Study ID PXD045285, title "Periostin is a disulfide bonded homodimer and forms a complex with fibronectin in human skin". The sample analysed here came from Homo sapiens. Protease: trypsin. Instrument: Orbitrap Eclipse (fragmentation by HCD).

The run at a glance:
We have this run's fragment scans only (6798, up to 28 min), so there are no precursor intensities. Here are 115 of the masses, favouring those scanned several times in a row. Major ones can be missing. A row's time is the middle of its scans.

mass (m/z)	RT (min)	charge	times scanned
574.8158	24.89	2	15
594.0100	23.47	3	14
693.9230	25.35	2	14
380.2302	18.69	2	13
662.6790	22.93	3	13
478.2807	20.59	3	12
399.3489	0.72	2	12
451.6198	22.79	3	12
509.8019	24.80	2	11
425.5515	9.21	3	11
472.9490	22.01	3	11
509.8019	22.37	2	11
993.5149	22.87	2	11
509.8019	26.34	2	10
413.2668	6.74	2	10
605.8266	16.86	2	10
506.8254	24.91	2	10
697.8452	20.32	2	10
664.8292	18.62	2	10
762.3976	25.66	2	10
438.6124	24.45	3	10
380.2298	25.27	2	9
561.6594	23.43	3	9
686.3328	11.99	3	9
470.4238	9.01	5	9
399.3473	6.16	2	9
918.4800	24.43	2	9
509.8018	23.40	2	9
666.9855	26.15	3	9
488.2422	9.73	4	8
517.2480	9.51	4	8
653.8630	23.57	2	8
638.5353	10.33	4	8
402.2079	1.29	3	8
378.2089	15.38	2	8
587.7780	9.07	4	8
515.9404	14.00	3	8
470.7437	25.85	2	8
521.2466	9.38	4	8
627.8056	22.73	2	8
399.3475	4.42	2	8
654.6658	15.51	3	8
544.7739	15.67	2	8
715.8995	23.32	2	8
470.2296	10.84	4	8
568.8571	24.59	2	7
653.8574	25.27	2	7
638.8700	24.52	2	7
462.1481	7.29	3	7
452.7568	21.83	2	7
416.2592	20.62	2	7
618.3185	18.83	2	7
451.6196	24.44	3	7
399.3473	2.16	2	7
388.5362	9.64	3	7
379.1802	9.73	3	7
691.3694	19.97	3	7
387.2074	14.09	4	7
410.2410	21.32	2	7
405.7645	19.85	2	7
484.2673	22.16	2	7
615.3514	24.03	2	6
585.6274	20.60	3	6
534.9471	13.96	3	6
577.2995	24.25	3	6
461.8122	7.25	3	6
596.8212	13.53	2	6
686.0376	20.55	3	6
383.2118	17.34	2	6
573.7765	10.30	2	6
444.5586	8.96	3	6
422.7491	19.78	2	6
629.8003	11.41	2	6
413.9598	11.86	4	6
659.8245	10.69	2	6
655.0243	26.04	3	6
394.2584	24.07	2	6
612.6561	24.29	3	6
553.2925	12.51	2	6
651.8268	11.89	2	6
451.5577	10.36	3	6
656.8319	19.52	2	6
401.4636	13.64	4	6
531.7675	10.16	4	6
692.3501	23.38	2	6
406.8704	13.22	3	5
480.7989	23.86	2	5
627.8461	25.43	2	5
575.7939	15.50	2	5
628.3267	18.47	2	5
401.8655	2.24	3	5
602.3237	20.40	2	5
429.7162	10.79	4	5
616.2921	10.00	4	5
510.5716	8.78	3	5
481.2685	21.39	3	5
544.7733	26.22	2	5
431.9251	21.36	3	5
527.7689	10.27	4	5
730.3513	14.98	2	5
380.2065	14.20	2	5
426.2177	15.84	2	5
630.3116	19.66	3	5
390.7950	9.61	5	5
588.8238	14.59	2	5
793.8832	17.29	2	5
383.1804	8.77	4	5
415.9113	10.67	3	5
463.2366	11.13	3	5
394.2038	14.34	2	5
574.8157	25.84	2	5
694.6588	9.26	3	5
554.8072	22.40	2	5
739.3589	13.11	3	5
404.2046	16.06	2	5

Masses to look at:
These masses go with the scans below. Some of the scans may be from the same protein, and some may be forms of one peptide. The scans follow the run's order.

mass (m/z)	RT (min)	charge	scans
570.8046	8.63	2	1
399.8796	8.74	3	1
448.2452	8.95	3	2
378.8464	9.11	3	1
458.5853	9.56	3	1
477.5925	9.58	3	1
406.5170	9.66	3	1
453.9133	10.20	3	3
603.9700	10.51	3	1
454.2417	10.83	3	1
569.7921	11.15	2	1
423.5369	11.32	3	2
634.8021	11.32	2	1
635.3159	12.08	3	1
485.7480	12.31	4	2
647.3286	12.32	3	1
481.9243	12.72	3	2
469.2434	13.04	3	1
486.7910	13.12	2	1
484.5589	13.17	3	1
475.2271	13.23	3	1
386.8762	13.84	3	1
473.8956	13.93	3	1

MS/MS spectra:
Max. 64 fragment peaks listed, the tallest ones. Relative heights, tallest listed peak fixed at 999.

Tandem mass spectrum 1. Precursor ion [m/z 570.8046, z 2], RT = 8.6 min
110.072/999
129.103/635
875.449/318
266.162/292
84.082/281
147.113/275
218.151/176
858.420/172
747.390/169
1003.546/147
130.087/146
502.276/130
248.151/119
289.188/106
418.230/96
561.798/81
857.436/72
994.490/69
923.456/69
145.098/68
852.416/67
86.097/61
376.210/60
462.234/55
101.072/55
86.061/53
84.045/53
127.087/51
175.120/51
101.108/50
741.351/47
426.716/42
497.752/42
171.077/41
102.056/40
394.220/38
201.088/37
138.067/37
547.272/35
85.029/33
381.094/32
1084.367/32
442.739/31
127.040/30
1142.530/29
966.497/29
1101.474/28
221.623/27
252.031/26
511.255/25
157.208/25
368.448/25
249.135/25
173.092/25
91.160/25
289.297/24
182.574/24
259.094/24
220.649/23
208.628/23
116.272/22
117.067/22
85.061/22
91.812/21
Top candidate: HKQSLEEAAK
Confidence in the match: 99%
From: Desmoplakin (DSP, P15924)
Peak assignments: imm(E-H2O) at 84.045 | imm(K-NH3) at 84.082 | imm(L/I) at 86.097 | imm(Q) at 101.072 | imm(K) at 101.108 | imm(E) at 102.056 | imm(H) at 110.072 | y1-H2O at 129.103 | y1-NH3 at 130.087 | y1 at 147.113 | int. EA-CO at 173.092 | int. EA at 201.088 | y2 at 218.151 | b2-H2O at 248.151 | b2-NH3 at 249.135 | int. EE at 259.094 | b2 at 266.162 | y3 at 289.188 | b3-H2O at 376.210 | b3 at 394.220 | y4 at 418.230 | b7^2 at 426.716 | b8^2 at 462.234 | b9^2 at 497.752 | y9^2 at 502.276 | y5 at 547.272 | precursor-H2O^2 at 561.798 | y7 at 747.390 | b7 at 852.416 | y8-H2O at 857.436 | y8-NH3 at 858.420 | y8 at 875.449 | b8 at 923.456 | a9 at 966.497 | b9 at 994.490 | y9 at 1003.546

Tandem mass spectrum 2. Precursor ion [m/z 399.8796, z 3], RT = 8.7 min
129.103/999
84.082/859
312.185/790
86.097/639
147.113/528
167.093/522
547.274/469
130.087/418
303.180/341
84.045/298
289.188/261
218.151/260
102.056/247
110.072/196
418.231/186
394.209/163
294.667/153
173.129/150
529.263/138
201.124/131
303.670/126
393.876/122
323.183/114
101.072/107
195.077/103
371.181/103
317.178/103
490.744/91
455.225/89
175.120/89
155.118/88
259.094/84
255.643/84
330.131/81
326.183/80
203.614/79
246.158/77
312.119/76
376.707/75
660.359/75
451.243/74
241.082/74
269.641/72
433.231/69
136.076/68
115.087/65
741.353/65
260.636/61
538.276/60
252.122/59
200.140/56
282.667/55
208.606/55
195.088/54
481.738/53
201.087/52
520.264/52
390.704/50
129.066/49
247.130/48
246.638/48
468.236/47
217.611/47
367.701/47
Against scan 1, this peptide measures about 57.02 Da heavier. Shared peaks include scan 1's y1, y2, y3, y4 and y5. Moved by the same mass, divided by the ion's charge: scan 1's b2 to 323.183, b3 to 451.243, b7^2 to 455.225, b8^2 to 490.744.
Top candidate: H[+57.0215]KQSLEEAAK
Confidence in the match: 60%
Close rivals: [+57.0215]-HKQSLEEAAK (20%); HK[+57.0215]QSLEEAAK (10%)
Localization is not certain.
From: Desmoplakin (DSP, P15924)
Peak assignments (top candidate): imm(E-H2O) at 84.045 | imm(K-NH3) at 84.082 | imm(L/I) at 86.097 | imm(Q) at 101.072 | imm(E) at 102.056 | imm(H) at 110.072 | y1-H2O at 129.103 | y1-NH3 at 130.087 | y1 at 147.113 | a1 at 167.093 | y2-H2O at 200.140 | int. EA at 201.087 | y2-NH3 at 201.124 | b3-NH3^2 at 217.611 | y2 at 218.151 | int. EE-H2O at 241.082 | int. EE at 259.094 | b4-H2O^2 at 260.636 | b4^2 at 269.641 | y3 at 289.188 | int. EEA-H2O at 312.119 | b5-H2O^2 at 317.178 | b2 at 323.183 | b5^2 at 326.183 | int. EEA at 330.131 | b6^2 at 390.704 | precursor-H2O^3 at 393.876 | precursor-H2O^3 isotope at 394.209 | y4 at 418.231 | b3-H2O at 433.231 | b3 at 451.243 | b7^2 at 455.225 | b8-H2O^2 at 481.738 | b8^2 at 490.744 | b4-H2O at 520.264 | y5-H2O at 529.263 | b4 at 538.276 | y5 at 547.274 | y6 at 660.359

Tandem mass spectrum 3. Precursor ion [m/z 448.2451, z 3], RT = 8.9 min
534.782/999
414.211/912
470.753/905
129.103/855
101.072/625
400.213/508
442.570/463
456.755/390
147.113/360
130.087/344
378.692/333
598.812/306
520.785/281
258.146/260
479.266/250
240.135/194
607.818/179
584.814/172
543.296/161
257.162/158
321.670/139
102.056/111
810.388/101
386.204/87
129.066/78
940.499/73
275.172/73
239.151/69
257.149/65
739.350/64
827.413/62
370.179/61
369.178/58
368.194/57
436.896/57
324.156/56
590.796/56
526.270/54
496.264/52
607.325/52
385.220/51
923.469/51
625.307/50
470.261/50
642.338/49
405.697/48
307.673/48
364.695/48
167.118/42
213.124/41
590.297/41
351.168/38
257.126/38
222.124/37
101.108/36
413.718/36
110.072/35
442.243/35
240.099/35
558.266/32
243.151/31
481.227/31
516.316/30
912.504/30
Top candidate: RRAEENALQQK
Confidence in the match: 99%
From: Desmoplakin (DSP, P15924)
Peak assignments: imm(Q) at 101.072 | imm(K) at 101.108 | imm(E) at 102.056 | y1-H2O at 129.103 | y1-NH3 at 130.087 | y1 at 147.113 | int. QQ at 257.126 | b4^2 at 257.149 | y2-H2O at 257.162 | y2-NH3 at 258.146 | y2 at 275.172 | b5^2 at 321.670 | b6-NH3^2 at 370.179 | b6^2 at 378.692 | y3-H2O at 385.220 | y3-NH3 at 386.204 | b7-NH3^2 at 405.697 | b7^2 at 414.211 | precursor-H2O^3 at 442.243 | precursor-NH3^3 at 442.570 | b8^2 at 470.753 | b4-NH3 at 496.264 | y4 at 516.316 | b9-NH3^2 at 526.270 | b9^2 at 534.782 | y10-H2O^2 at 584.814 | b10-NH3^2 at 590.297 | b10-NH3^2 isotope at 590.796 | b10^2 at 598.812 | b5-NH3 at 625.307 | b5 at 642.338 | b6-NH3 at 739.350 | b7-NH3 at 810.388 | b7 at 827.413 | a8 at 912.504 | b8-NH3 at 923.469 | b8 at 940.499

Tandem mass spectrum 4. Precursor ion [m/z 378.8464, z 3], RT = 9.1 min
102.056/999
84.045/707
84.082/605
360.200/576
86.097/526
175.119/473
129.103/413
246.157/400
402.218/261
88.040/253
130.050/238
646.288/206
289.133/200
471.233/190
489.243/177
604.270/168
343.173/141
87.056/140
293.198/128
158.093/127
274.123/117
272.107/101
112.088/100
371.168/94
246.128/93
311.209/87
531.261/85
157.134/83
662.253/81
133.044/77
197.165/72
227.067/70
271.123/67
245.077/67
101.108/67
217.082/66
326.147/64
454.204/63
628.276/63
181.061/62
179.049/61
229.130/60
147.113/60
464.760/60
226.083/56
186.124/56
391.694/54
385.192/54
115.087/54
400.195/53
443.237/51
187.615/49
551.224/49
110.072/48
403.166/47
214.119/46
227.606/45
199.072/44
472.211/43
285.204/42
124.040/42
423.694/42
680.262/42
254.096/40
Top candidate: KC[+57.0215]LEDENAR
Confidence in the match: 99%
From: Desmoplakin (DSP, P15924)
Peak assignments: imm(E-H2O) at 84.045 | imm(K-NH3) at 84.082 | imm(L/I) at 86.097 | imm(N) at 87.056 | imm(D) at 88.040 | a1 at 101.108 | imm(E) at 102.056 | imm(R-NH3) at 112.088 | imm(C(cam)) at 133.044 | y1-NH3 at 158.093 | y1 at 175.119 | int. ED-CO at 217.082 | int. ED-H2O at 227.067 | y2-NH3 at 229.130 | int. ED at 245.077 | int. C[+57.0215]L-CO at 246.128 | y2 at 246.157 | b2-H2O at 271.123 | b2-NH3 at 272.107 | int. C[+57.0215]L at 274.123 | b2 at 289.133 | y3-NH3 at 343.173 | y3 at 360.200 | b3-NH3 at 385.192 | b3 at 402.218 | int. C[+57.0215]LE at 403.166 | y4-H2O at 471.233 | y4-NH3 at 472.211 | y4 at 489.243 | b4 at 531.261 | y5 at 604.270 | b5-H2O at 628.276 | b5 at 646.288

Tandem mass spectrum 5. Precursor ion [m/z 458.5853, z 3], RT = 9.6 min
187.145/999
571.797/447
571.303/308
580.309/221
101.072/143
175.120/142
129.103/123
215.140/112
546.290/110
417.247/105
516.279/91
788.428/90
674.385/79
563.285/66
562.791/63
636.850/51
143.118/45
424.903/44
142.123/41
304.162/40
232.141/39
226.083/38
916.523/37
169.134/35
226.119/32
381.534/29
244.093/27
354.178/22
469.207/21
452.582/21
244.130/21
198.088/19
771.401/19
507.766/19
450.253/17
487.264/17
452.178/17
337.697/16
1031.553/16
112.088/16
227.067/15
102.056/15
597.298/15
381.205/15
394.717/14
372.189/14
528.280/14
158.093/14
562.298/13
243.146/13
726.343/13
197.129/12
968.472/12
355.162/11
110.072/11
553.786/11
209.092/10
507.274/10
Top candidate: TIQDKNKEIER
Confidence in the match: 99%
From: Desmoplakin (DSP, P15924)
Peak assignments: imm(Q) at 101.072 | imm(E) at 102.056 | imm(R-NH3) at 112.088 | y1-NH3 at 158.093 | y1 at 175.120 | a2 at 187.145 | b2-H2O at 197.129 | b2 at 215.140 | int. KN at 243.146 | int. QD at 244.093 | int. DK at 244.130 | y2 at 304.162 | y5^2 at 337.697 | int. QDK at 372.189 | y6^2 at 394.717 | y3 at 417.247 | y10^3 at 424.903 | y7-NH3^2 at 450.253 | precursor-H2O^3 at 452.582 | y8-H2O^2 at 507.274 | y8-NH3^2 at 507.766 | y8^2 at 516.279 | y4-H2O at 528.280 | y4 at 546.290 | y9-H2O^2 at 571.303 | y9-NH3^2 at 571.797 | y9^2 at 580.309 | y10^2 at 636.850 | y5 at 674.385 | y6-NH3 at 771.401 | y6 at 788.428 | y7 at 916.523 | y8 at 1031.553

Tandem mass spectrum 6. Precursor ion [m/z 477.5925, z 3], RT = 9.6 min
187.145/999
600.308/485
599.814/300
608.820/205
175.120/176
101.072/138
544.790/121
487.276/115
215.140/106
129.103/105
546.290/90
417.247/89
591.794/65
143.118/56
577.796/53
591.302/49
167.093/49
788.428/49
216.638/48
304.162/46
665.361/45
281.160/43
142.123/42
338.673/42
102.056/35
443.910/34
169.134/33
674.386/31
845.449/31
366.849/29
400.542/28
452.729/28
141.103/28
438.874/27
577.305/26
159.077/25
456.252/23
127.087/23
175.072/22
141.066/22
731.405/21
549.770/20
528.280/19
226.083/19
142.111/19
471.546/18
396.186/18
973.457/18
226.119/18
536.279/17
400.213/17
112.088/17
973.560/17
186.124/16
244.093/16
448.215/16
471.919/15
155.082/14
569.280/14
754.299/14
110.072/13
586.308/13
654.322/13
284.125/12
Against scan 5, this peptide measures about 57.02 Da heavier. Shared peaks include that scan's b2, y1, y2, y3, y4, y5 and y6. Moved by the same mass, divided by the ion's charge: that scan's y8^2 to 544.790, y9^2 to 608.820, y10^2 to 665.361, y10^3 to 443.910.
Top candidate: TIQDK[+57.0215]NKEIER
Confidence in the match: 55%
Close rivals: TIQDKNK[+57.0215]EIER (20%); something unlisted (25%)
Localization is not certain.
From: Desmoplakin (DSP, P15924), if the peptide is right
Peak assignments (top candidate): imm(Q) at 101.072 | imm(E) at 102.056 | imm(R-NH3) at 112.088 | y1 at 175.120 | a2 at 187.145 | b2 at 215.140 | int. QD at 244.093 | y2 at 304.162 | y3 at 417.247 | y10^3 at 443.910 | precursor-NH3^3 at 471.919 | y7^2 at 487.276 | y4-H2O at 528.280 | y8-NH3^2 at 536.279 | y8^2 at 544.790 | y4 at 546.290 | y9-H2O^2 at 599.814 | y9-NH3^2 at 600.308 | y9^2 at 608.820 | y10^2 at 665.361 | y5 at 674.386 | y6 at 788.428

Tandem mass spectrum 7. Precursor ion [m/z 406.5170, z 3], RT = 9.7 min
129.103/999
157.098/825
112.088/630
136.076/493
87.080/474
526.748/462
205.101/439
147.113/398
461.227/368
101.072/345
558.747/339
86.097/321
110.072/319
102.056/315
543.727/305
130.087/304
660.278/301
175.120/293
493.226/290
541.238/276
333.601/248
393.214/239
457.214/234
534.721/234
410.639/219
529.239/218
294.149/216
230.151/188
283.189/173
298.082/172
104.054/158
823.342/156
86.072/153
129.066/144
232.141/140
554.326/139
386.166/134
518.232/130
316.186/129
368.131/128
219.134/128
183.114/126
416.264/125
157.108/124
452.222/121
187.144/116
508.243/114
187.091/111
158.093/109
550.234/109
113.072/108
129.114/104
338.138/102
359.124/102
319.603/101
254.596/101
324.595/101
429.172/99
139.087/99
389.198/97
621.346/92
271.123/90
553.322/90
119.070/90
Top candidate: TMRQEDYM[+15.9949]K
Confidence in the match: 99%
From: Desmoplakin (DSP, P15924)
Peak assignments: imm(Q) at 101.072 | imm(E) at 102.056 | imm(M) at 104.054 | imm(R-NH3) at 112.088 | y1-H2O at 129.103 | imm(R) at 129.114 | y1-NH3 at 130.087 | imm(Y) at 136.076 | y1 at 147.113 | a2 at 205.101 | y2-CH4SO at 230.151 | y2 at 294.149 | b3 at 389.198 | y3-CH4SO at 393.214 | y3 at 457.214 | y7-CH4SO^2 at 461.227 | y7^2 at 493.226 | y4-CH4SO at 508.243 | y8-CH4SO^2 at 526.748 | int. RQED at 529.239 | y8-NH3^2 at 550.234 | y8^2 at 558.747

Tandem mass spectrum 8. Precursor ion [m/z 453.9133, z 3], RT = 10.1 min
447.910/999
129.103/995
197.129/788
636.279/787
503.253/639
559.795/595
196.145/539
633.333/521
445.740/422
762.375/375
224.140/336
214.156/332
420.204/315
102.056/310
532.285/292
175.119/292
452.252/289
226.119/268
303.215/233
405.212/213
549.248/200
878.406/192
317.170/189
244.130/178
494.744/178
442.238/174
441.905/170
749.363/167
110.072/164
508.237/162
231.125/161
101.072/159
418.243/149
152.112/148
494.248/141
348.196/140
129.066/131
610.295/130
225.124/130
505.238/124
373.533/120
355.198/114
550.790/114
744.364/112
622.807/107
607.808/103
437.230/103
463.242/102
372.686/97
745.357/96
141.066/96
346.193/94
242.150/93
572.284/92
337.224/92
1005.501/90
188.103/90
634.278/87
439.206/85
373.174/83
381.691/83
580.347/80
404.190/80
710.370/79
Top candidate: QLIDKETNDRK
Confidence in the match: 99%
From: Desmoplakin (DSP, P15924)
Peak assignments: a1 at 101.072 | imm(E) at 102.056 | y1-H2O at 129.103 | y2^2 at 152.112 | a2 at 214.156 | b2-H2O at 224.140 | b2-NH3 at 225.124 | b2 at 242.150 | int. DK at 244.130 | y2 at 303.215 | y5^2 at 317.170 | b3-H2O at 337.224 | b6-H2O^2 at 355.198 | y6-H2O^2 at 372.686 | int. DKE at 373.174 | y9^3 at 373.533 | y6^2 at 381.691 | y3 at 418.243 | y7-NH3^2 at 437.230 | y7^2 at 445.740 | precursor-H2O^3 at 447.910 | b4-H2O at 452.252 | y8-H2O^2 at 494.248 | y8-NH3^2 at 494.744 | y8^2 at 503.253 | y4 at 532.285 | y9-H2O^2 at 550.790 | y9^2 at 559.795 | b5-H2O at 580.347 | y5 at 633.333 | b6-NH3 at 710.370 | y6-H2O at 744.364 | y6 at 762.375 | y8 at 1005.501

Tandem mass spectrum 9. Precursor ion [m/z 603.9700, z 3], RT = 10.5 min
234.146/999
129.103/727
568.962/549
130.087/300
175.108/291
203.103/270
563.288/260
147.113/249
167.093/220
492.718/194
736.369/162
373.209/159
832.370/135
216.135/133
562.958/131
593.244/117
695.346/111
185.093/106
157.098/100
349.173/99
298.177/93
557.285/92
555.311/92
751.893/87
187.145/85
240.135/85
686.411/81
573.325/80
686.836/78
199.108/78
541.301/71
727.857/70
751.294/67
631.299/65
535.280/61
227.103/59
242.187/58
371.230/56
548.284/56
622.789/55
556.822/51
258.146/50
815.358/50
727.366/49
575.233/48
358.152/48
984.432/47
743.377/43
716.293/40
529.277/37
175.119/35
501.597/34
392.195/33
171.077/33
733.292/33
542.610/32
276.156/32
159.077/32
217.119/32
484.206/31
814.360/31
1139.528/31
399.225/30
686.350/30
Top candidate: TTIKEISM[+57.0215]QKEDDSK
Confidence in the match: 20%
Close rivals: TTIKEISMQK[+57.0215]EDDSK (15%); something unlisted (65%)
Localization is not certain.
From: Desmoplakin (DSP, P15924), if the peptide is right
Peak assignments (top candidate): y1-H2O at 129.103 | y1-NH3 at 130.087 | y1 at 147.113 | a2 at 175.108 | b2-H2O at 185.093 | b2 at 203.103 | y2-H2O at 216.135 | y2-NH3 at 217.119 | y2 at 234.146 | int. KE-H2O at 240.135 | int. IK at 242.187 | int. KE at 258.146 | b3-H2O at 298.177 | y3 at 349.173 | int. IKE at 371.230 | b5-H2O at 555.311 | b5 at 573.325 | y5-H2O at 575.233 | y5 at 593.244 | b6 at 686.411 | y7-NH3 at 832.370

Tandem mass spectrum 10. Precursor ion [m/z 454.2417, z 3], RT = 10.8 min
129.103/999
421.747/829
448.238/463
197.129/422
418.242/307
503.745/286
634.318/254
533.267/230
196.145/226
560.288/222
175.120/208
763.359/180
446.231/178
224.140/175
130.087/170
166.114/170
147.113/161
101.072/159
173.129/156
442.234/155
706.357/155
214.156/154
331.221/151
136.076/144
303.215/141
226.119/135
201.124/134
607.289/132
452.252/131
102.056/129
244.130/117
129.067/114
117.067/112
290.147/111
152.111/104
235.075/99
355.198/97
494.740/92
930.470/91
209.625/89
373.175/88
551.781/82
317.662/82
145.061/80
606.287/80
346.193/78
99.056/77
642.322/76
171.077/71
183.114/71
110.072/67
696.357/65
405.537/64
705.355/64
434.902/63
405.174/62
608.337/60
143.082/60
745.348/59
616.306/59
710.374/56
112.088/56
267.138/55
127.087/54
Against scan 8, this peptide measures about 0.99 Da heavier. The peaks in common include scan 8's y2, y2^2 and y3. Shifted by that mass, divided by the ion's charge: scan 8's y4 to 533.267, y5 to 634.318, y5^2 to 317.662, y6 to 763.359, y7^2 to 446.231.
Top candidate: QLIDKETN[+0.9840]DRK
Confidence in the match: 99%
From: Desmoplakin (DSP, P15924)
Peak assignments: a1 at 101.072 | imm(E) at 102.056 | imm(R-NH3) at 112.088 | y1-H2O at 129.103 | y1-NH3 at 130.087 | y1 at 147.113 | y2^2 at 152.111 | y3^2 at 209.625 | a2 at 214.156 | b2-H2O at 224.140 | int. DK at 244.130 | y4^2 at 267.138 | y2 at 303.215 | y5^2 at 317.662 | b6-H2O^2 at 355.198 | y6-H2O^2 at 373.175 | y3 at 418.242 | y7^2 at 446.231 | precursor-H2O^3 at 448.238 | b4-H2O at 452.252 | y8-H2O^2 at 494.740 | y8^2 at 503.745 | y4 at 533.267 | y9^2 at 560.288 | y5-H2O at 616.306 | y5 at 634.318 | b6-NH3 at 710.374 | y6-H2O at 745.348 | y6 at 763.359

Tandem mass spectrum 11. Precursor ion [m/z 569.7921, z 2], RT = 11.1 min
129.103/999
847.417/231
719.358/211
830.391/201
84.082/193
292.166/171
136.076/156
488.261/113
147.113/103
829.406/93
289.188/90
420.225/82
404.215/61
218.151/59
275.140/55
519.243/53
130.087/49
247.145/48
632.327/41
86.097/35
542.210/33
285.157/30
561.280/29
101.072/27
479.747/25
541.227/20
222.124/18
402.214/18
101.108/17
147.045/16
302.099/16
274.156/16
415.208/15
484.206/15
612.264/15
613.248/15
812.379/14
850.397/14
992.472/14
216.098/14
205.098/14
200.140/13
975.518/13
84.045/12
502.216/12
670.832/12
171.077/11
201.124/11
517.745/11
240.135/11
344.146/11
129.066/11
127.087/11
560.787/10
Top candidate: YKQSLDDAAK
Confidence in the match: 99%
From: Desmoplakin (DSP, P15924)
Peak assignments: imm(Q-NH3) at 84.045 | imm(K-NH3) at 84.082 | imm(L/I) at 86.097 | imm(Q) at 101.072 | imm(K) at 101.108 | y1-H2O at 129.103 | y1-NH3 at 130.087 | imm(Y) at 136.076 | y1 at 147.113 | y2-H2O at 200.140 | y2-NH3 at 201.124 | int. QS at 216.098 | y2 at 218.151 | b2-H2O at 274.156 | b2-NH3 at 275.140 | y3 at 289.188 | b2 at 292.166 | int. DDA at 302.099 | int. LDD at 344.146 | b3-H2O at 402.214 | y4 at 404.215 | y8-H2O^2 at 415.208 | b3 at 420.225 | y9-NH3^2 at 479.747 | y9^2 at 488.261 | y5-NH3 at 502.216 | y5 at 519.243 | precursor-H2O^2 at 560.787 | precursor-NH3^2 at 561.280 | y6 at 632.327 | y7 at 719.358 | y8-H2O at 829.406 | y8-NH3 at 830.391 | y8 at 847.417 | b7 at 850.397 | y9 at 975.518 | b9 at 992.472

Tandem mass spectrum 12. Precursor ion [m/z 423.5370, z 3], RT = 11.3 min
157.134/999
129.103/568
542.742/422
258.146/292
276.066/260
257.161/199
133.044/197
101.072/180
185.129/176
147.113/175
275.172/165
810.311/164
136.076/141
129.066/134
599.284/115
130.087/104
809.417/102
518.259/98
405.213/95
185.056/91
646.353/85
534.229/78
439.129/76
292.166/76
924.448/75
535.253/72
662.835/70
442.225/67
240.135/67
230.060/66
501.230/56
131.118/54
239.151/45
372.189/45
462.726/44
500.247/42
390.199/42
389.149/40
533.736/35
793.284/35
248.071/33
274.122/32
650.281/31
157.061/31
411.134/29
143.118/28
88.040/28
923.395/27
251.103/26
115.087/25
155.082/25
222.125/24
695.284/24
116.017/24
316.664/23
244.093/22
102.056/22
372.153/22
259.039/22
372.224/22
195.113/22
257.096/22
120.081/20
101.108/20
Top candidate: ALC[+57.0215]DYKQDQK
Confidence in the match: 99%
From: Desmoplakin (DSP, P15924)
Peak assignments: imm(D) at 88.040 | imm(Q) at 101.072 | imm(K) at 101.108 | y1-H2O at 129.103 | y1-NH3 at 130.087 | imm(C(cam)) at 133.044 | imm(Y) at 136.076 | y1 at 147.113 | a2 at 157.134 | b2 at 185.129 | int. QD at 244.093 | int. C[+57.0215]D-CO at 248.071 | y2-H2O at 257.161 | y2-NH3 at 258.146 | int. LC[+57.0215] at 274.122 | y2 at 275.172 | int. C[+57.0215]D at 276.066 | int. YK at 292.166 | int. QDQ at 372.153 | y3-H2O at 372.189 | int. LC[+57.0215]D at 389.149 | y3 at 390.199 | y6^2 at 405.213 | int. C[+57.0215]DY at 439.129 | y7^2 at 462.726 | y4-H2O at 500.247 | y4-NH3 at 501.230 | y4 at 518.259 | y8-H2O^2 at 533.736 | y8-NH3^2 at 534.229 | int. DYKQ at 535.253 | y8^2 at 542.742 | y9^2 at 599.284 | y5 at 646.353 | y6 at 809.417 | y7 at 924.448

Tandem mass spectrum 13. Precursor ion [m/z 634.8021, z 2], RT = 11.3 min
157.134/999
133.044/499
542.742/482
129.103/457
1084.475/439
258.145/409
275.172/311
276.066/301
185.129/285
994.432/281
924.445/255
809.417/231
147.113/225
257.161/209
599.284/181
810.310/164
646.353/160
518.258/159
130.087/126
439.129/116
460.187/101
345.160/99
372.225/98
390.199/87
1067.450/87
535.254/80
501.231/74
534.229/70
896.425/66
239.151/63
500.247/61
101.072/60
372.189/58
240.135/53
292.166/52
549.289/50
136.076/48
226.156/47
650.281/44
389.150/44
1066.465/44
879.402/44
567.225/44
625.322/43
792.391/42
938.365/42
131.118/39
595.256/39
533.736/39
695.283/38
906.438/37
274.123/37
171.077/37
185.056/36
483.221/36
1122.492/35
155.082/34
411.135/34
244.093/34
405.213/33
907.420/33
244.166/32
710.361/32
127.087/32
The same neutral mass as scan 12, at another charge and at about the same time. Shared peaks include scan 12's y3, y4, y5, y6, y6^2, y7, y8^2 and y9^2.
Top candidate: ALC[+57.0215]DYKQDQK
Confidence in the match: 99%
From: Desmoplakin (DSP, P15924)
Peak assignments: imm(Q) at 101.072 | y1-H2O at 129.103 | y1-NH3 at 130.087 | imm(C(cam)) at 133.044 | imm(Y) at 136.076 | y1 at 147.113 | a2 at 157.134 | b2 at 185.129 | int. QD at 244.093 | y2-H2O at 257.161 | y2-NH3 at 258.145 | int. LC[+57.0215] at 274.123 | y2 at 275.172 | int. C[+57.0215]D at 276.066 | int. YK at 292.166 | b3 at 345.160 | y3-H2O at 372.189 | int. LC[+57.0215]D at 389.150 | y3 at 390.199 | y6^2 at 405.213 | int. C[+57.0215]DY at 439.129 | b4 at 460.187 | y4-H2O at 500.247 | y4-NH3 at 501.231 | y4 at 518.258 | y8-H2O^2 at 533.736 | y8-NH3^2 at 534.229 | int. DYKQ at 535.254 | y8^2 at 542.742 | int. C[+57.0215]DYK at 567.225 | y9^2 at 599.284 | y5 at 646.353 | y6-NH3 at 792.391 | y6 at 809.417 | b7 at 879.402 | y7-H2O at 906.438 | y7-NH3 at 907.420 | y7 at 924.445 | b8 at 994.432 | y8-H2O at 1066.465 | y8-NH3 at 1067.450 | y8 at 1084.475 | b9 at 1122.492

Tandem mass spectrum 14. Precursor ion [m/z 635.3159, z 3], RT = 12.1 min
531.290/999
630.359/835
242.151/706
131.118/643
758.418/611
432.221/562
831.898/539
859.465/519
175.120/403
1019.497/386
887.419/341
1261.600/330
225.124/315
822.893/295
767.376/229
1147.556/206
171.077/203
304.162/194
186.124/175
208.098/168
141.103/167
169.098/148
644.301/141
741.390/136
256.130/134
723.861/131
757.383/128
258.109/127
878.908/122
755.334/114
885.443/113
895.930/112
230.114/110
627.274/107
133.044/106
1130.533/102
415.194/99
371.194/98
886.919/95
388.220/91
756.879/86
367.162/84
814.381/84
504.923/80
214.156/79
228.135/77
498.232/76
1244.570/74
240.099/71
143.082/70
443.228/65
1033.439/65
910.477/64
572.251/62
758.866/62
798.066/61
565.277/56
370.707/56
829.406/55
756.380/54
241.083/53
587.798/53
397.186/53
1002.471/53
Top candidate: IQESK[+57.0215]NQC[+57.0215]TQVVQER
Confidence in the match: 90%
From: Desmoplakin (DSP, P15924)
Peak assignments: imm(C(cam)) at 133.044 | y1 at 175.120 | a2 at 214.156 | b2-NH3 at 225.124 | int. QV at 228.135 | int. TQ at 230.114 | int. QE-H2O at 240.099 | b2 at 242.151 | int. QE at 258.109 | y2 at 304.162 | y6-H2O^2 at 370.707 | b3 at 371.194 | y3-NH3 at 415.194 | y3 at 432.221 | b7^2 at 443.228 | y4 at 531.290 | y9-H2O^2 at 565.277 | y5 at 630.359 | y11^2 at 723.861 | y6-NH3 at 741.390 | b6 at 757.383 | y6 at 758.418 | y12-NH3^2 at 758.866 | y12^2 at 767.376 | y13-H2O^2 at 822.893 | y13^2 at 831.898 | y7 at 859.465 | b7 at 885.443 | y14-H2O^2 at 886.919 | y14-NH3^2 at 887.419 | y14^2 at 895.930 | y8-NH3 at 1002.471 | y8 at 1019.497 | y9-NH3 at 1130.533 | y9 at 1147.556 | y10-NH3 at 1244.570 | y10 at 1261.600

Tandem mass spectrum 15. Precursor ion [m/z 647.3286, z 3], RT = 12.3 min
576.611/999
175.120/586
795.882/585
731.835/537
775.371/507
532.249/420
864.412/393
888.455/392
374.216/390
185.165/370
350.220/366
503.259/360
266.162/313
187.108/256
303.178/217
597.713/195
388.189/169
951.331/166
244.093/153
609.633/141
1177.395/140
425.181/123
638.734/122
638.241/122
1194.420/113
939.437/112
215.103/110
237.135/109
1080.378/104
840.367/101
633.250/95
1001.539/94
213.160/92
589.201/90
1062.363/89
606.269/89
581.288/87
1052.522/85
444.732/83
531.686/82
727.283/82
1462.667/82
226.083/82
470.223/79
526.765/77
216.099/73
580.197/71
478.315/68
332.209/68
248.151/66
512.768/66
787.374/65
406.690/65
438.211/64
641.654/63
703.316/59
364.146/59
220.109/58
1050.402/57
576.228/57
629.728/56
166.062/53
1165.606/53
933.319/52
Top candidate: IVHKGDEC[+57.0215]ILKDNNER
Confidence in the match: 99%
From: Desmoplakin (DSP, P15924)
Peak assignments: y1 at 175.120 | a2 at 185.165 | b2 at 213.160 | int. NE-CO at 216.099 | int. NE-H2O at 226.083 | int. VH at 237.135 | int. NE at 244.093 | int. HK at 266.162 | b3-H2O at 332.209 | b3 at 350.220 | y6^2 at 388.189 | int. HKGD at 438.211 | y7^2 at 444.732 | b8^2 at 470.223 | b4 at 478.315 | b9^2 at 526.765 | y4 at 532.249 | y14^3 at 576.611 | y9^2 at 581.288 | y15^3 at 609.633 | precursor-NH3^3 at 641.654 | y12^2 at 731.835 | y6 at 775.371 | y13-NH3^2 at 787.374 | y13^2 at 795.882 | y14^2 at 864.412 | y7 at 888.455 | b8 at 939.437 | y8 at 1001.539 | b9 at 1052.522 | b10 at 1165.606 | y12 at 1462.667

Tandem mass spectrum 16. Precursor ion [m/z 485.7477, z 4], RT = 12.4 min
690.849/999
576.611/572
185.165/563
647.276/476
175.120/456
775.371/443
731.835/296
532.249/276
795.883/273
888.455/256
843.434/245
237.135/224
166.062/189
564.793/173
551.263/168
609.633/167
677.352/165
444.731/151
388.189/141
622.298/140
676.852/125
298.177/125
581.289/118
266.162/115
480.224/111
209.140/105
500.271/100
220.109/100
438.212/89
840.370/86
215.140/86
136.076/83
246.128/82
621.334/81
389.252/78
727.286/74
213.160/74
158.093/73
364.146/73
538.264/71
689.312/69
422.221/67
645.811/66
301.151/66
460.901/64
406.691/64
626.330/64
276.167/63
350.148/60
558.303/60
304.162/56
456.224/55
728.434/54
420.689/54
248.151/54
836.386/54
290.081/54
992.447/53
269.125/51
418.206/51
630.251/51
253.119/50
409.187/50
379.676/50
The same neutral mass as scan 15, at another charge and at about the same time. The peaks in common include that scan's y6^2, y7, y7^2, y9^2, y12^2, y13^2, y14^3 and y15^3.
Top candidate: IVHKGDEC[+57.0215]ILKDNNER
Confidence in the match: 99%
From: Desmoplakin (DSP, P15924)
Peak assignments: y1-NH3 at 158.093 | y1 at 175.120 | a2 at 185.165 | int. VH-CO at 209.140 | b2 at 213.160 | int. VH at 237.135 | int. HK at 266.162 | int. EC[+57.0215] at 290.081 | int. KGD at 301.151 | y2 at 304.162 | y6-NH3^2 at 379.676 | y6^2 at 388.189 | y3 at 418.206 | int. HKGD at 438.212 | y7^2 at 444.731 | y4 at 532.249 | y14^3 at 576.611 | y9^2 at 581.289 | y15^3 at 609.633 | y5-NH3 at 630.251 | y10^2 at 645.811 | y5 at 647.276 | y12^2 at 731.835 | y6 at 775.371 | y13^2 at 795.883 | y7 at 888.455
Probable second peptide in the scan: TKNSEEFAAAM[+15.9949]SR/3 at m/z 486.56, with y3 at 409.187 | y4 at 480.224 | y5 at 551.263 | y6 at 622.298 | b6 at 689.312 | b7 at 836.386

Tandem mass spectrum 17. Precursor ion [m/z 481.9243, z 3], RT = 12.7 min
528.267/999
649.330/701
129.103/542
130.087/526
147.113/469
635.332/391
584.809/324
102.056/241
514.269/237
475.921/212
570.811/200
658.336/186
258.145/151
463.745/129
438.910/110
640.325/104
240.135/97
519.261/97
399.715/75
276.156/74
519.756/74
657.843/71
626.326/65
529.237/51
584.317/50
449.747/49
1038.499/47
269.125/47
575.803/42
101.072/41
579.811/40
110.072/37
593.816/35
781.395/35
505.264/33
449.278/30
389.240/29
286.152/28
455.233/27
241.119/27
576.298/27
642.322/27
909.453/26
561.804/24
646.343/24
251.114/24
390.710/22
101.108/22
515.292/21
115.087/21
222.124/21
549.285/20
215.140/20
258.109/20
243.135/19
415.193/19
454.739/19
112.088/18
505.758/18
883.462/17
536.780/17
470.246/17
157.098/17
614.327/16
Top candidate: ERENLRQEIEK
Confidence in the match: 99%
From: Desmoplakin (DSP, P15924)
Peak assignments: imm(Q) at 101.072 | imm(K) at 101.108 | a1 at 102.056 | imm(R-NH3) at 112.088 | y1-H2O at 129.103 | y1-NH3 at 130.087 | y1 at 147.113 | int. EI-CO at 215.140 | int. EI at 243.135 | int. QE at 258.109 | y2-H2O at 258.145 | b2-NH3 at 269.125 | y2 at 276.156 | b2 at 286.152 | y3 at 389.240 | b6-H2O^2 at 390.710 | b6^2 at 399.715 | b3 at 415.193 | y10^3 at 438.910 | b7-H2O^2 at 454.739 | b7-NH3^2 at 455.233 | b7^2 at 463.745 | precursor-H2O^3 at 475.921 | y8^2 at 515.292 | b8-H2O^2 at 519.261 | b8-NH3^2 at 519.756 | b8^2 at 528.267 | b4 at 529.237 | y9-H2O^2 at 570.811 | b9-H2O^2 at 575.803 | b9-NH3^2 at 576.298 | y9^2 at 579.811 | b9^2 at 584.809 | a5 at 614.327 | b10-H2O^2 at 640.325 | b5 at 642.322 | y5 at 646.343 | b10^2 at 649.330 | b6-NH3 at 781.395 | b7-NH3 at 909.453 | b8-NH3 at 1038.499

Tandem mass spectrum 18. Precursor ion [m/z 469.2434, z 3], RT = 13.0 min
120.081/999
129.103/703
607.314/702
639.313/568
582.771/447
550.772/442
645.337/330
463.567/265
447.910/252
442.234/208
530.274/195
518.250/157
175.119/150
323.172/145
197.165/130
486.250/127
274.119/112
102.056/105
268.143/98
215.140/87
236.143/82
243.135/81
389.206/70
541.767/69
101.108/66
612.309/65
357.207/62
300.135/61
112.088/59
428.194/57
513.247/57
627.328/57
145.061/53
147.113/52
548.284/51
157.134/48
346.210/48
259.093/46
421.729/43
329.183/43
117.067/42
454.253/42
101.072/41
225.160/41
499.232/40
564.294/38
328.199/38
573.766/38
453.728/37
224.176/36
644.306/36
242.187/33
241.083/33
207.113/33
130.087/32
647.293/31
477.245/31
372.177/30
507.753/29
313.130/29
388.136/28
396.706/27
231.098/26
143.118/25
Top candidate: KLEEELEGM[+15.9949]RR
Confidence in the match: 99%
From: Desmoplakin (DSP, P15924)
Peak assignments: a1 at 101.108 | imm(E) at 102.056 | imm(R-NH3) at 112.088 | y1 at 175.119 | b2-H2O at 224.176 | b2-NH3 at 225.160 | y4-CH4SO^2 at 236.143 | b2 at 242.187 | y4^2 at 268.143 | y6-CH4SO^2 at 357.207 | int. LEE at 372.177 | int. EEE at 388.136 | y6^2 at 389.206 | y7-CH4SO^2 at 421.729 | precursor-CH4SO^3 at 447.910 | y7^2 at 453.728 | precursor-NH3^3 at 463.567 | y8-CH4SO^2 at 486.250 | y8^2 at 518.250 | y9-CH4SO^2 at 550.772 | y9-H2O^2 at 573.766 | y9^2 at 582.771 | y10-CH4SO^2 at 607.314 | y10^2 at 639.313 | y5-NH3 at 647.293

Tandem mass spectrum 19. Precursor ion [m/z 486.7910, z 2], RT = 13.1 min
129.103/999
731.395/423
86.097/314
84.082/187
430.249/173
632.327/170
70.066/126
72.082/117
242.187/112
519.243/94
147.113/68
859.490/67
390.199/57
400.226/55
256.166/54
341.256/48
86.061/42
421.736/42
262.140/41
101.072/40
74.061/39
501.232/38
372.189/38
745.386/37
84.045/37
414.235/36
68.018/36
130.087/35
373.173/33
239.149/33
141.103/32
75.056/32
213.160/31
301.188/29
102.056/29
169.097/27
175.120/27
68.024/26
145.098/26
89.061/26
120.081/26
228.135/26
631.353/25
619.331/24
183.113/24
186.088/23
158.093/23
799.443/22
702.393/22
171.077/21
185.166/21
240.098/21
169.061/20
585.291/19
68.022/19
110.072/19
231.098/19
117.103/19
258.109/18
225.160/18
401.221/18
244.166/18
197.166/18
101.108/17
Top candidate: IKVLEQDK
Confidence in the match: 99%
From: Desmoplakin (DSP, P15924)
Peak assignments: imm(V) at 72.082 | imm(E-H2O) at 84.045 | imm(K-NH3) at 84.082 | imm(L/I) at 86.097 | imm(Q) at 101.072 | imm(K) at 101.108 | imm(E) at 102.056 | y1-H2O at 129.103 | y1-NH3 at 130.087 | y1 at 147.113 | int. VL-CO at 185.166 | int. VL at 213.160 | b2-NH3 at 225.160 | int. EQ-H2O at 240.098 | b2 at 242.187 | int. EQ at 258.109 | y2 at 262.140 | b3 at 341.256 | y3-H2O at 372.189 | y3-NH3 at 373.173 | y3 at 390.199 | y7-NH3^2 at 421.736 | y7^2 at 430.249 | y4-H2O at 501.232 | y4 at 519.243 | y5 at 632.327 | y6 at 731.395 | y7 at 859.490

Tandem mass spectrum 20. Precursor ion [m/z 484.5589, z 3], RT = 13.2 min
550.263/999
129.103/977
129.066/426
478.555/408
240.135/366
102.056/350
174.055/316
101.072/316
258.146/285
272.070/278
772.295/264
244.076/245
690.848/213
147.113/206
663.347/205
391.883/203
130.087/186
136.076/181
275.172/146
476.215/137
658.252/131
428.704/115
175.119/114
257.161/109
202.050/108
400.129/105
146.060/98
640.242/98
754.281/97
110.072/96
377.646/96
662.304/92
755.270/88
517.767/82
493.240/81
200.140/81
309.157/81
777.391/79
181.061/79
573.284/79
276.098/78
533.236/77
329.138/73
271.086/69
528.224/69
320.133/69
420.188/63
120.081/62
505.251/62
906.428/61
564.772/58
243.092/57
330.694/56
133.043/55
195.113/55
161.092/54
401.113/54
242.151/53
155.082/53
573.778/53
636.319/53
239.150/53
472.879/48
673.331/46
Top candidate: QC[+57.0215]EKENLGW[+31.9898]QK
Confidence in the match: 90%
From: Desmoplakin (DSP, P15924)
Peak assignments: a1 at 101.072 | imm(E) at 102.056 | y1-H2O at 129.103 | y1-NH3 at 130.087 | imm(C(cam)) at 133.043 | y1 at 147.113 | y2-H2O at 257.161 | y2-NH3 at 258.146 | b2-H2O at 271.086 | b2-NH3 at 272.070 | y2 at 275.172 | int. GW[+31.9898] at 276.098 | b5-H2O^2 at 329.138 | b3-H2O at 400.129 | b3-NH3 at 401.113 | y3-NH3 at 476.215 | precursor-H2O^3 at 478.555 | y3 at 493.240 | y8^2 at 517.767 | b4-H2O at 528.224 | y4-NH3 at 533.236 | y4 at 550.263 | y9-H2O^2 at 573.284 | y9-NH3^2 at 573.778 | b5-NH3 at 658.252 | y10^2 at 662.304 | y5 at 663.347 | b6-NH3 at 772.295 | y6 at 777.391 | y7 at 906.428

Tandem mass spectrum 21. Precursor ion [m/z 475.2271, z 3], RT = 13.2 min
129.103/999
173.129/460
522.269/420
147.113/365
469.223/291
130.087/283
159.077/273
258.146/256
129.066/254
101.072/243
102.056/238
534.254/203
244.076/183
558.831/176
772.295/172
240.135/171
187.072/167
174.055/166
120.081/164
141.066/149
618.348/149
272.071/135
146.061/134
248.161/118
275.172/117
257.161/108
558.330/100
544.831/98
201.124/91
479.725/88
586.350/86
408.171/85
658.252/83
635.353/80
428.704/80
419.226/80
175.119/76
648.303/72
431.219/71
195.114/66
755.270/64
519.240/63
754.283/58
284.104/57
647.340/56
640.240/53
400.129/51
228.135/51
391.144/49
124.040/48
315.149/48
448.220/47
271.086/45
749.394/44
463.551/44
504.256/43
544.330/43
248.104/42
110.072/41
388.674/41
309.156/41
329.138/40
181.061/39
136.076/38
Compared with scan 20, the neutral mass is about 28.00 Da lighter. The peaks in common include scan 20's y1 and y2. Moved by the same mass, divided by the ion's charge: that scan's y4 to 522.269, y5 to 635.353, y6 to 749.394, y10^2 to 648.303.
Top candidate: QC[+57.0215]EKENLGW[+3.9949]QK
Confidence in the match: 90%
From: Desmoplakin (DSP, P15924)
Peak assignments: a1 at 101.072 | imm(E) at 102.056 | y1-H2O at 129.103 | y1-NH3 at 130.087 | y1 at 147.113 | y2-H2O at 257.161 | y2-NH3 at 258.146 | b2-H2O at 271.086 | b2-NH3 at 272.071 | y2 at 275.172 | b5-H2O^2 at 329.138 | b3-H2O at 400.129 | y3-NH3 at 448.220 | precursor-H2O^3 at 469.223 | y4-H2O at 504.256 | y4 at 522.269 | y5 at 635.353 | y10^2 at 648.303 | b5-NH3 at 658.252 | y6 at 749.394 | b6-NH3 at 772.295

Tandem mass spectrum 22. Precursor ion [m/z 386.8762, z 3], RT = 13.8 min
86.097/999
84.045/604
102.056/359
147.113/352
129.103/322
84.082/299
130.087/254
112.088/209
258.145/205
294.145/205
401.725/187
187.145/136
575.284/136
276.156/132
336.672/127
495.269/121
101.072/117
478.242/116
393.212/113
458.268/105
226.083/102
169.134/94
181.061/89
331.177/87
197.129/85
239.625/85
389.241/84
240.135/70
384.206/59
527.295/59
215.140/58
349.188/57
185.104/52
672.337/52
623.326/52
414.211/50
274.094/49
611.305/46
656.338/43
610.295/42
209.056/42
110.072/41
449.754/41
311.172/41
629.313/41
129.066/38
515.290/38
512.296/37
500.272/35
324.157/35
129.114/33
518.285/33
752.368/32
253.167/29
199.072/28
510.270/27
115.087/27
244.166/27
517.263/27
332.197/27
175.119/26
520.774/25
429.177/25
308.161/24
Relative to scan 17, the neutral mass is about 285.14 Da lighter. Shared peaks include scan 17's y1, y2, y3 and y8^2.
Top candidate: ENLRQEIEK
Confidence in the match: 99%
From: Desmoplakin (DSP, P15924)
Peak assignments: imm(E-H2O) at 84.045 | imm(K-NH3) at 84.082 | imm(L/I) at 86.097 | imm(Q) at 101.072 | a1 at 102.056 | imm(R-NH3) at 112.088 | y1-H2O at 129.103 | imm(R) at 129.114 | y1-NH3 at 130.087 | y1 at 147.113 | b2-H2O at 226.083 | y2-H2O at 258.145 | y2 at 276.156 | y3 at 389.241 | y6-NH3^2 at 393.212 | y6^2 at 401.725 | int. RQE at 414.211 | y7-NH3^2 at 449.754 | y7^2 at 458.268 | b4-H2O at 495.269 | y4-H2O at 500.272 | int. NLRQ at 512.296 | y8^2 at 515.290 | y4 at 518.285 | int. LRQE at 527.295 | b5-H2O at 623.326 | y5-NH3 at 629.313 | b6-H2O at 752.368

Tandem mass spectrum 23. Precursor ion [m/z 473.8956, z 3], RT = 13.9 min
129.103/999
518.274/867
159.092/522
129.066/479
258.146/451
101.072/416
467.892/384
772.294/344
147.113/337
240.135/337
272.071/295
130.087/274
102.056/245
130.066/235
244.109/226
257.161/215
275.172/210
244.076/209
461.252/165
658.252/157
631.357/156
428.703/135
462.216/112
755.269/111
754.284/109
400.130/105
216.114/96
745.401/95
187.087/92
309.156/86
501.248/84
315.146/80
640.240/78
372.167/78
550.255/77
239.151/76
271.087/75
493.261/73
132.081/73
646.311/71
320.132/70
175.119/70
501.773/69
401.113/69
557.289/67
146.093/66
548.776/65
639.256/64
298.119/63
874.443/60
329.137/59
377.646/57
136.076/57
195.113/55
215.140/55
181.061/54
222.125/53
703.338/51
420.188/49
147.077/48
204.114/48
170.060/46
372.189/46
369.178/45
Compared with scan 21, this peptide measures about 3.99 Da lighter. Shared peaks include scan 21's y1 and y2. Shifted by that mass, divided by the ion's charge: scan 21's y4 to 518.274, y5 to 631.357, y6 to 745.401, y10^2 to 646.311.
Top candidate: QC[+57.0215]EKENLGWQK
Confidence in the match: 99%
From: Desmoplakin (DSP, P15924)
Peak assignments: a1 at 101.072 | imm(E) at 102.056 | y1-H2O at 129.103 | y1-NH3 at 130.087 | y1 at 147.113 | imm(W) at 159.092 | int. GW-CO at 216.114 | int. GW at 244.109 | y2-H2O at 257.161 | y2-NH3 at 258.146 | b2-H2O at 271.087 | b2-NH3 at 272.071 | y2 at 275.172 | int. WQ at 315.146 | b5-H2O^2 at 329.137 | int. GWQ at 372.167 | int. KEN at 372.189 | b3-H2O at 400.130 | b3-NH3 at 401.113 | y3 at 461.252 | precursor-H2O^3 at 467.892 | y8-NH3^2 at 493.261 | y4-NH3 at 501.248 | y8^2 at 501.773 | y4 at 518.274 | y9-H2O^2 at 557.289 | y5 at 631.357 | y10^2 at 646.311 | b5-NH3 at 658.252 | y6 at 745.401 | b6-NH3 at 772.294 | y7 at 874.443

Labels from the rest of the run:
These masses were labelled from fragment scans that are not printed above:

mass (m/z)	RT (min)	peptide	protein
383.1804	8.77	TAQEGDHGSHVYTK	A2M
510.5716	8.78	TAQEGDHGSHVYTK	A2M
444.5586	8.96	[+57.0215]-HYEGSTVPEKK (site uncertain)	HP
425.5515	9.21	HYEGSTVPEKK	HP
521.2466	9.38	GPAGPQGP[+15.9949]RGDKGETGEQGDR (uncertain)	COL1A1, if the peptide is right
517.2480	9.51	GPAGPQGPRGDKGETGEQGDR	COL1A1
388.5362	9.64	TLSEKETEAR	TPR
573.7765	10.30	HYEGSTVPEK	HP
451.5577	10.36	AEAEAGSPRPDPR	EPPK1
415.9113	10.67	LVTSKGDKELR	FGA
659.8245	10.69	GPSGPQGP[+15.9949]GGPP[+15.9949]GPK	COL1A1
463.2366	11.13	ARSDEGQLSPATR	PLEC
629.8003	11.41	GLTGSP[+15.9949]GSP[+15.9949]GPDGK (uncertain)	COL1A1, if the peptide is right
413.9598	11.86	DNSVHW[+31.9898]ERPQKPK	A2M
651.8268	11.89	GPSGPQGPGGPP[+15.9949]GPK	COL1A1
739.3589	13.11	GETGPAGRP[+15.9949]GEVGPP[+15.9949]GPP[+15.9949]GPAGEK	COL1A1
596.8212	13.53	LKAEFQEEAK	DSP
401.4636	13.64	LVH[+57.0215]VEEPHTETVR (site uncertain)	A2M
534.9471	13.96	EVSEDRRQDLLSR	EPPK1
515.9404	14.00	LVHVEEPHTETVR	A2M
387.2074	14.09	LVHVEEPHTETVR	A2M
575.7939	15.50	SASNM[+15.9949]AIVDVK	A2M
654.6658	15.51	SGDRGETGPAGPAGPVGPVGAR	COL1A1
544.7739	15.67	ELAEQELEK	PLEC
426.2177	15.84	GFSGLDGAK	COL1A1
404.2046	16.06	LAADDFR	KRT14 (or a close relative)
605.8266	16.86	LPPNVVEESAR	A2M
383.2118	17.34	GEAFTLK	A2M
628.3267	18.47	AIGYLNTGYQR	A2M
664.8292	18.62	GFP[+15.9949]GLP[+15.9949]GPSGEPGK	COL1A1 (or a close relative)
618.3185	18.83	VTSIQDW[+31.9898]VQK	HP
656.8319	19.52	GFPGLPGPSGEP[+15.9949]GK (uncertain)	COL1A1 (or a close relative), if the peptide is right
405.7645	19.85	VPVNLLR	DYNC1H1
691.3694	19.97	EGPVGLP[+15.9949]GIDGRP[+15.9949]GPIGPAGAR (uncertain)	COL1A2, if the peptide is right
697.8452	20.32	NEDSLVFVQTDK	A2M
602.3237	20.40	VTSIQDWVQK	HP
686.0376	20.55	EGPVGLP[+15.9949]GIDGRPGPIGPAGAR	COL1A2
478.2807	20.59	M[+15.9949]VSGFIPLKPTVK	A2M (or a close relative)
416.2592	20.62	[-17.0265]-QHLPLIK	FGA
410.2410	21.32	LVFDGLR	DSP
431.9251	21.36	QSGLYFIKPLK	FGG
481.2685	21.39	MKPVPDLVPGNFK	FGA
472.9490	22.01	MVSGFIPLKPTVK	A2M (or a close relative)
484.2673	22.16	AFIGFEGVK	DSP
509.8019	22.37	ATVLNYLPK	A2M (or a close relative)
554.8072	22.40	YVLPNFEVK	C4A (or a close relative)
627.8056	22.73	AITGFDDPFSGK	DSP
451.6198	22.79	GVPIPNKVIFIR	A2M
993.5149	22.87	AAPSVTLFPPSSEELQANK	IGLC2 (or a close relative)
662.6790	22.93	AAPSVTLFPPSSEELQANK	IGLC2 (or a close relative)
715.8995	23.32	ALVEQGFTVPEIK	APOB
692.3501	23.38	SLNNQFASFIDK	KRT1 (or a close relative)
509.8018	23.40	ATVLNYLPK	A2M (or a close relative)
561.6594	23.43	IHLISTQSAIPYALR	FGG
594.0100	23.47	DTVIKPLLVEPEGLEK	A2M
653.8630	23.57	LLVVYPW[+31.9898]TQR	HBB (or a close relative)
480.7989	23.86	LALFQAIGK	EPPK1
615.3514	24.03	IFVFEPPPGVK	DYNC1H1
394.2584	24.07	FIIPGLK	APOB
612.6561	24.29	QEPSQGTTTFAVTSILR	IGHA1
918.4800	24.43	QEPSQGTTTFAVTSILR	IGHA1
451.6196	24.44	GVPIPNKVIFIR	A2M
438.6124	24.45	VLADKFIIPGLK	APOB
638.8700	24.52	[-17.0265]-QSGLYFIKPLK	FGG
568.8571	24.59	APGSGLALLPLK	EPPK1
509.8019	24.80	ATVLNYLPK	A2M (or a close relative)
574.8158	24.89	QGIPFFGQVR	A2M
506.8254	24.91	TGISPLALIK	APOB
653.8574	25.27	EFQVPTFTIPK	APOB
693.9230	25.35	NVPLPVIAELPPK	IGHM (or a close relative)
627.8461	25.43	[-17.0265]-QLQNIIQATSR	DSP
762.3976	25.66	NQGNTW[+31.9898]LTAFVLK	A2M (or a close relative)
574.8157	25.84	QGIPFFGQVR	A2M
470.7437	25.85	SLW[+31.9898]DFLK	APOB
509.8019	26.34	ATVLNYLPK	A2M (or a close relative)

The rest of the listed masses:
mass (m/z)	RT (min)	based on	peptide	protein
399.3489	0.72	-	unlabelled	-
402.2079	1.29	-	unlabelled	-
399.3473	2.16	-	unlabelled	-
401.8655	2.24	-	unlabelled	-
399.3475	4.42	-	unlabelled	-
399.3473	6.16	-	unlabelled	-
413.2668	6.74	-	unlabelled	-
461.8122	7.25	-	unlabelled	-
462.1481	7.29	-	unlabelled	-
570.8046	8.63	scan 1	HKQSLEEAAK	DSP
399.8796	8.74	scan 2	H[+57.0215]KQSLEEAAK (site uncertain)	DSP
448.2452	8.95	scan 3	RRAEENALQQK	DSP
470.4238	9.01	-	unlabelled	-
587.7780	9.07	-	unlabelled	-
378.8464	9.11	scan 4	KC[+57.0215]LEDENAR	DSP
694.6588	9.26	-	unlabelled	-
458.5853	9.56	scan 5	TIQDKNKEIER	DSP
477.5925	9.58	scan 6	TIQDK[+57.0215]NKEIER (uncertain)	DSP, if the peptide is right
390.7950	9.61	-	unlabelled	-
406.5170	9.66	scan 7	TMRQEDYM[+15.9949]K	DSP
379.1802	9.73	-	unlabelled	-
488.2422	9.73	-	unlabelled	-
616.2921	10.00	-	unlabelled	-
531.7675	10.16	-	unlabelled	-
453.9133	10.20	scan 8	QLIDKETNDRK	DSP
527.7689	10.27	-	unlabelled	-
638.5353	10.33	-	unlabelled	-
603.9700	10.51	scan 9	TTIKEISM[+57.0215]QKEDDSK (only a guess)	DSP, if the peptide is right
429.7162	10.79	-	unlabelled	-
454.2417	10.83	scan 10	QLIDKETN[+0.9840]DRK	DSP
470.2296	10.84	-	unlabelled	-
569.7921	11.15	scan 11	YKQSLDDAAK	DSP
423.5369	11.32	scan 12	ALC[+57.0215]DYKQDQK	DSP
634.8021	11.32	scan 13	ALC[+57.0215]DYKQDQK	DSP
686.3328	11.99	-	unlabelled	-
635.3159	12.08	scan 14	IQESK[+57.0215]NQC[+57.0215]TQVVQER	DSP
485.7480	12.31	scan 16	IVHKGDEC[+57.0215]ILKDNNER	DSP
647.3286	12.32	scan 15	IVHKGDEC[+57.0215]ILKDNNER	DSP
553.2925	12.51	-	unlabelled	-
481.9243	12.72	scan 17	ERENLRQEIEK	DSP
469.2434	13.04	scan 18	KLEEELEGM[+15.9949]RR	DSP
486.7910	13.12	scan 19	IKVLEQDK	DSP
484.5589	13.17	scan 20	QC[+57.0215]EKENLGW[+31.9898]QK	DSP
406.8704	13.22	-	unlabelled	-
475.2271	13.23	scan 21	QC[+57.0215]EKENLGW[+3.9949]QK	DSP
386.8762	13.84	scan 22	ENLRQEIEK	DSP
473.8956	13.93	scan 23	QC[+57.0215]EKENLGWQK	DSP
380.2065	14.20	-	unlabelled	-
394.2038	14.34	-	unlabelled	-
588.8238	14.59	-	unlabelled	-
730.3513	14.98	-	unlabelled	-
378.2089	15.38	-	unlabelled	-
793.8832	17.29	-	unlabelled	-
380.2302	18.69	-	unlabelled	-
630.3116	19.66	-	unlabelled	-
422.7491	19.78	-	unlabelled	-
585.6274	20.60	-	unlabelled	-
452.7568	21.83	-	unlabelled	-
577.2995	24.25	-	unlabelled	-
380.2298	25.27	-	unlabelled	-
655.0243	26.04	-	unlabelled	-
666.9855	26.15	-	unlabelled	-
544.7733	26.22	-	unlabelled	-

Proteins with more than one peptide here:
- Scans 1, 2, 3, 4, 5, 7, 8, 10, 11, 12, 13, 14, 15, 16, 17, 18, 19, 20, 21, 22 and 23: 15 peptides of Desmoplakin (DSP, P15924). These scans cover residues 465-490, 570-578, 1147-1157, 1268-1278, 1309-1329, 1465-1474, 1488-1506, 1593-1603, 1776-1786, 1798-1812 and 1819-1826 of its 2871 residues. Scans 6 and 9 may belong here too.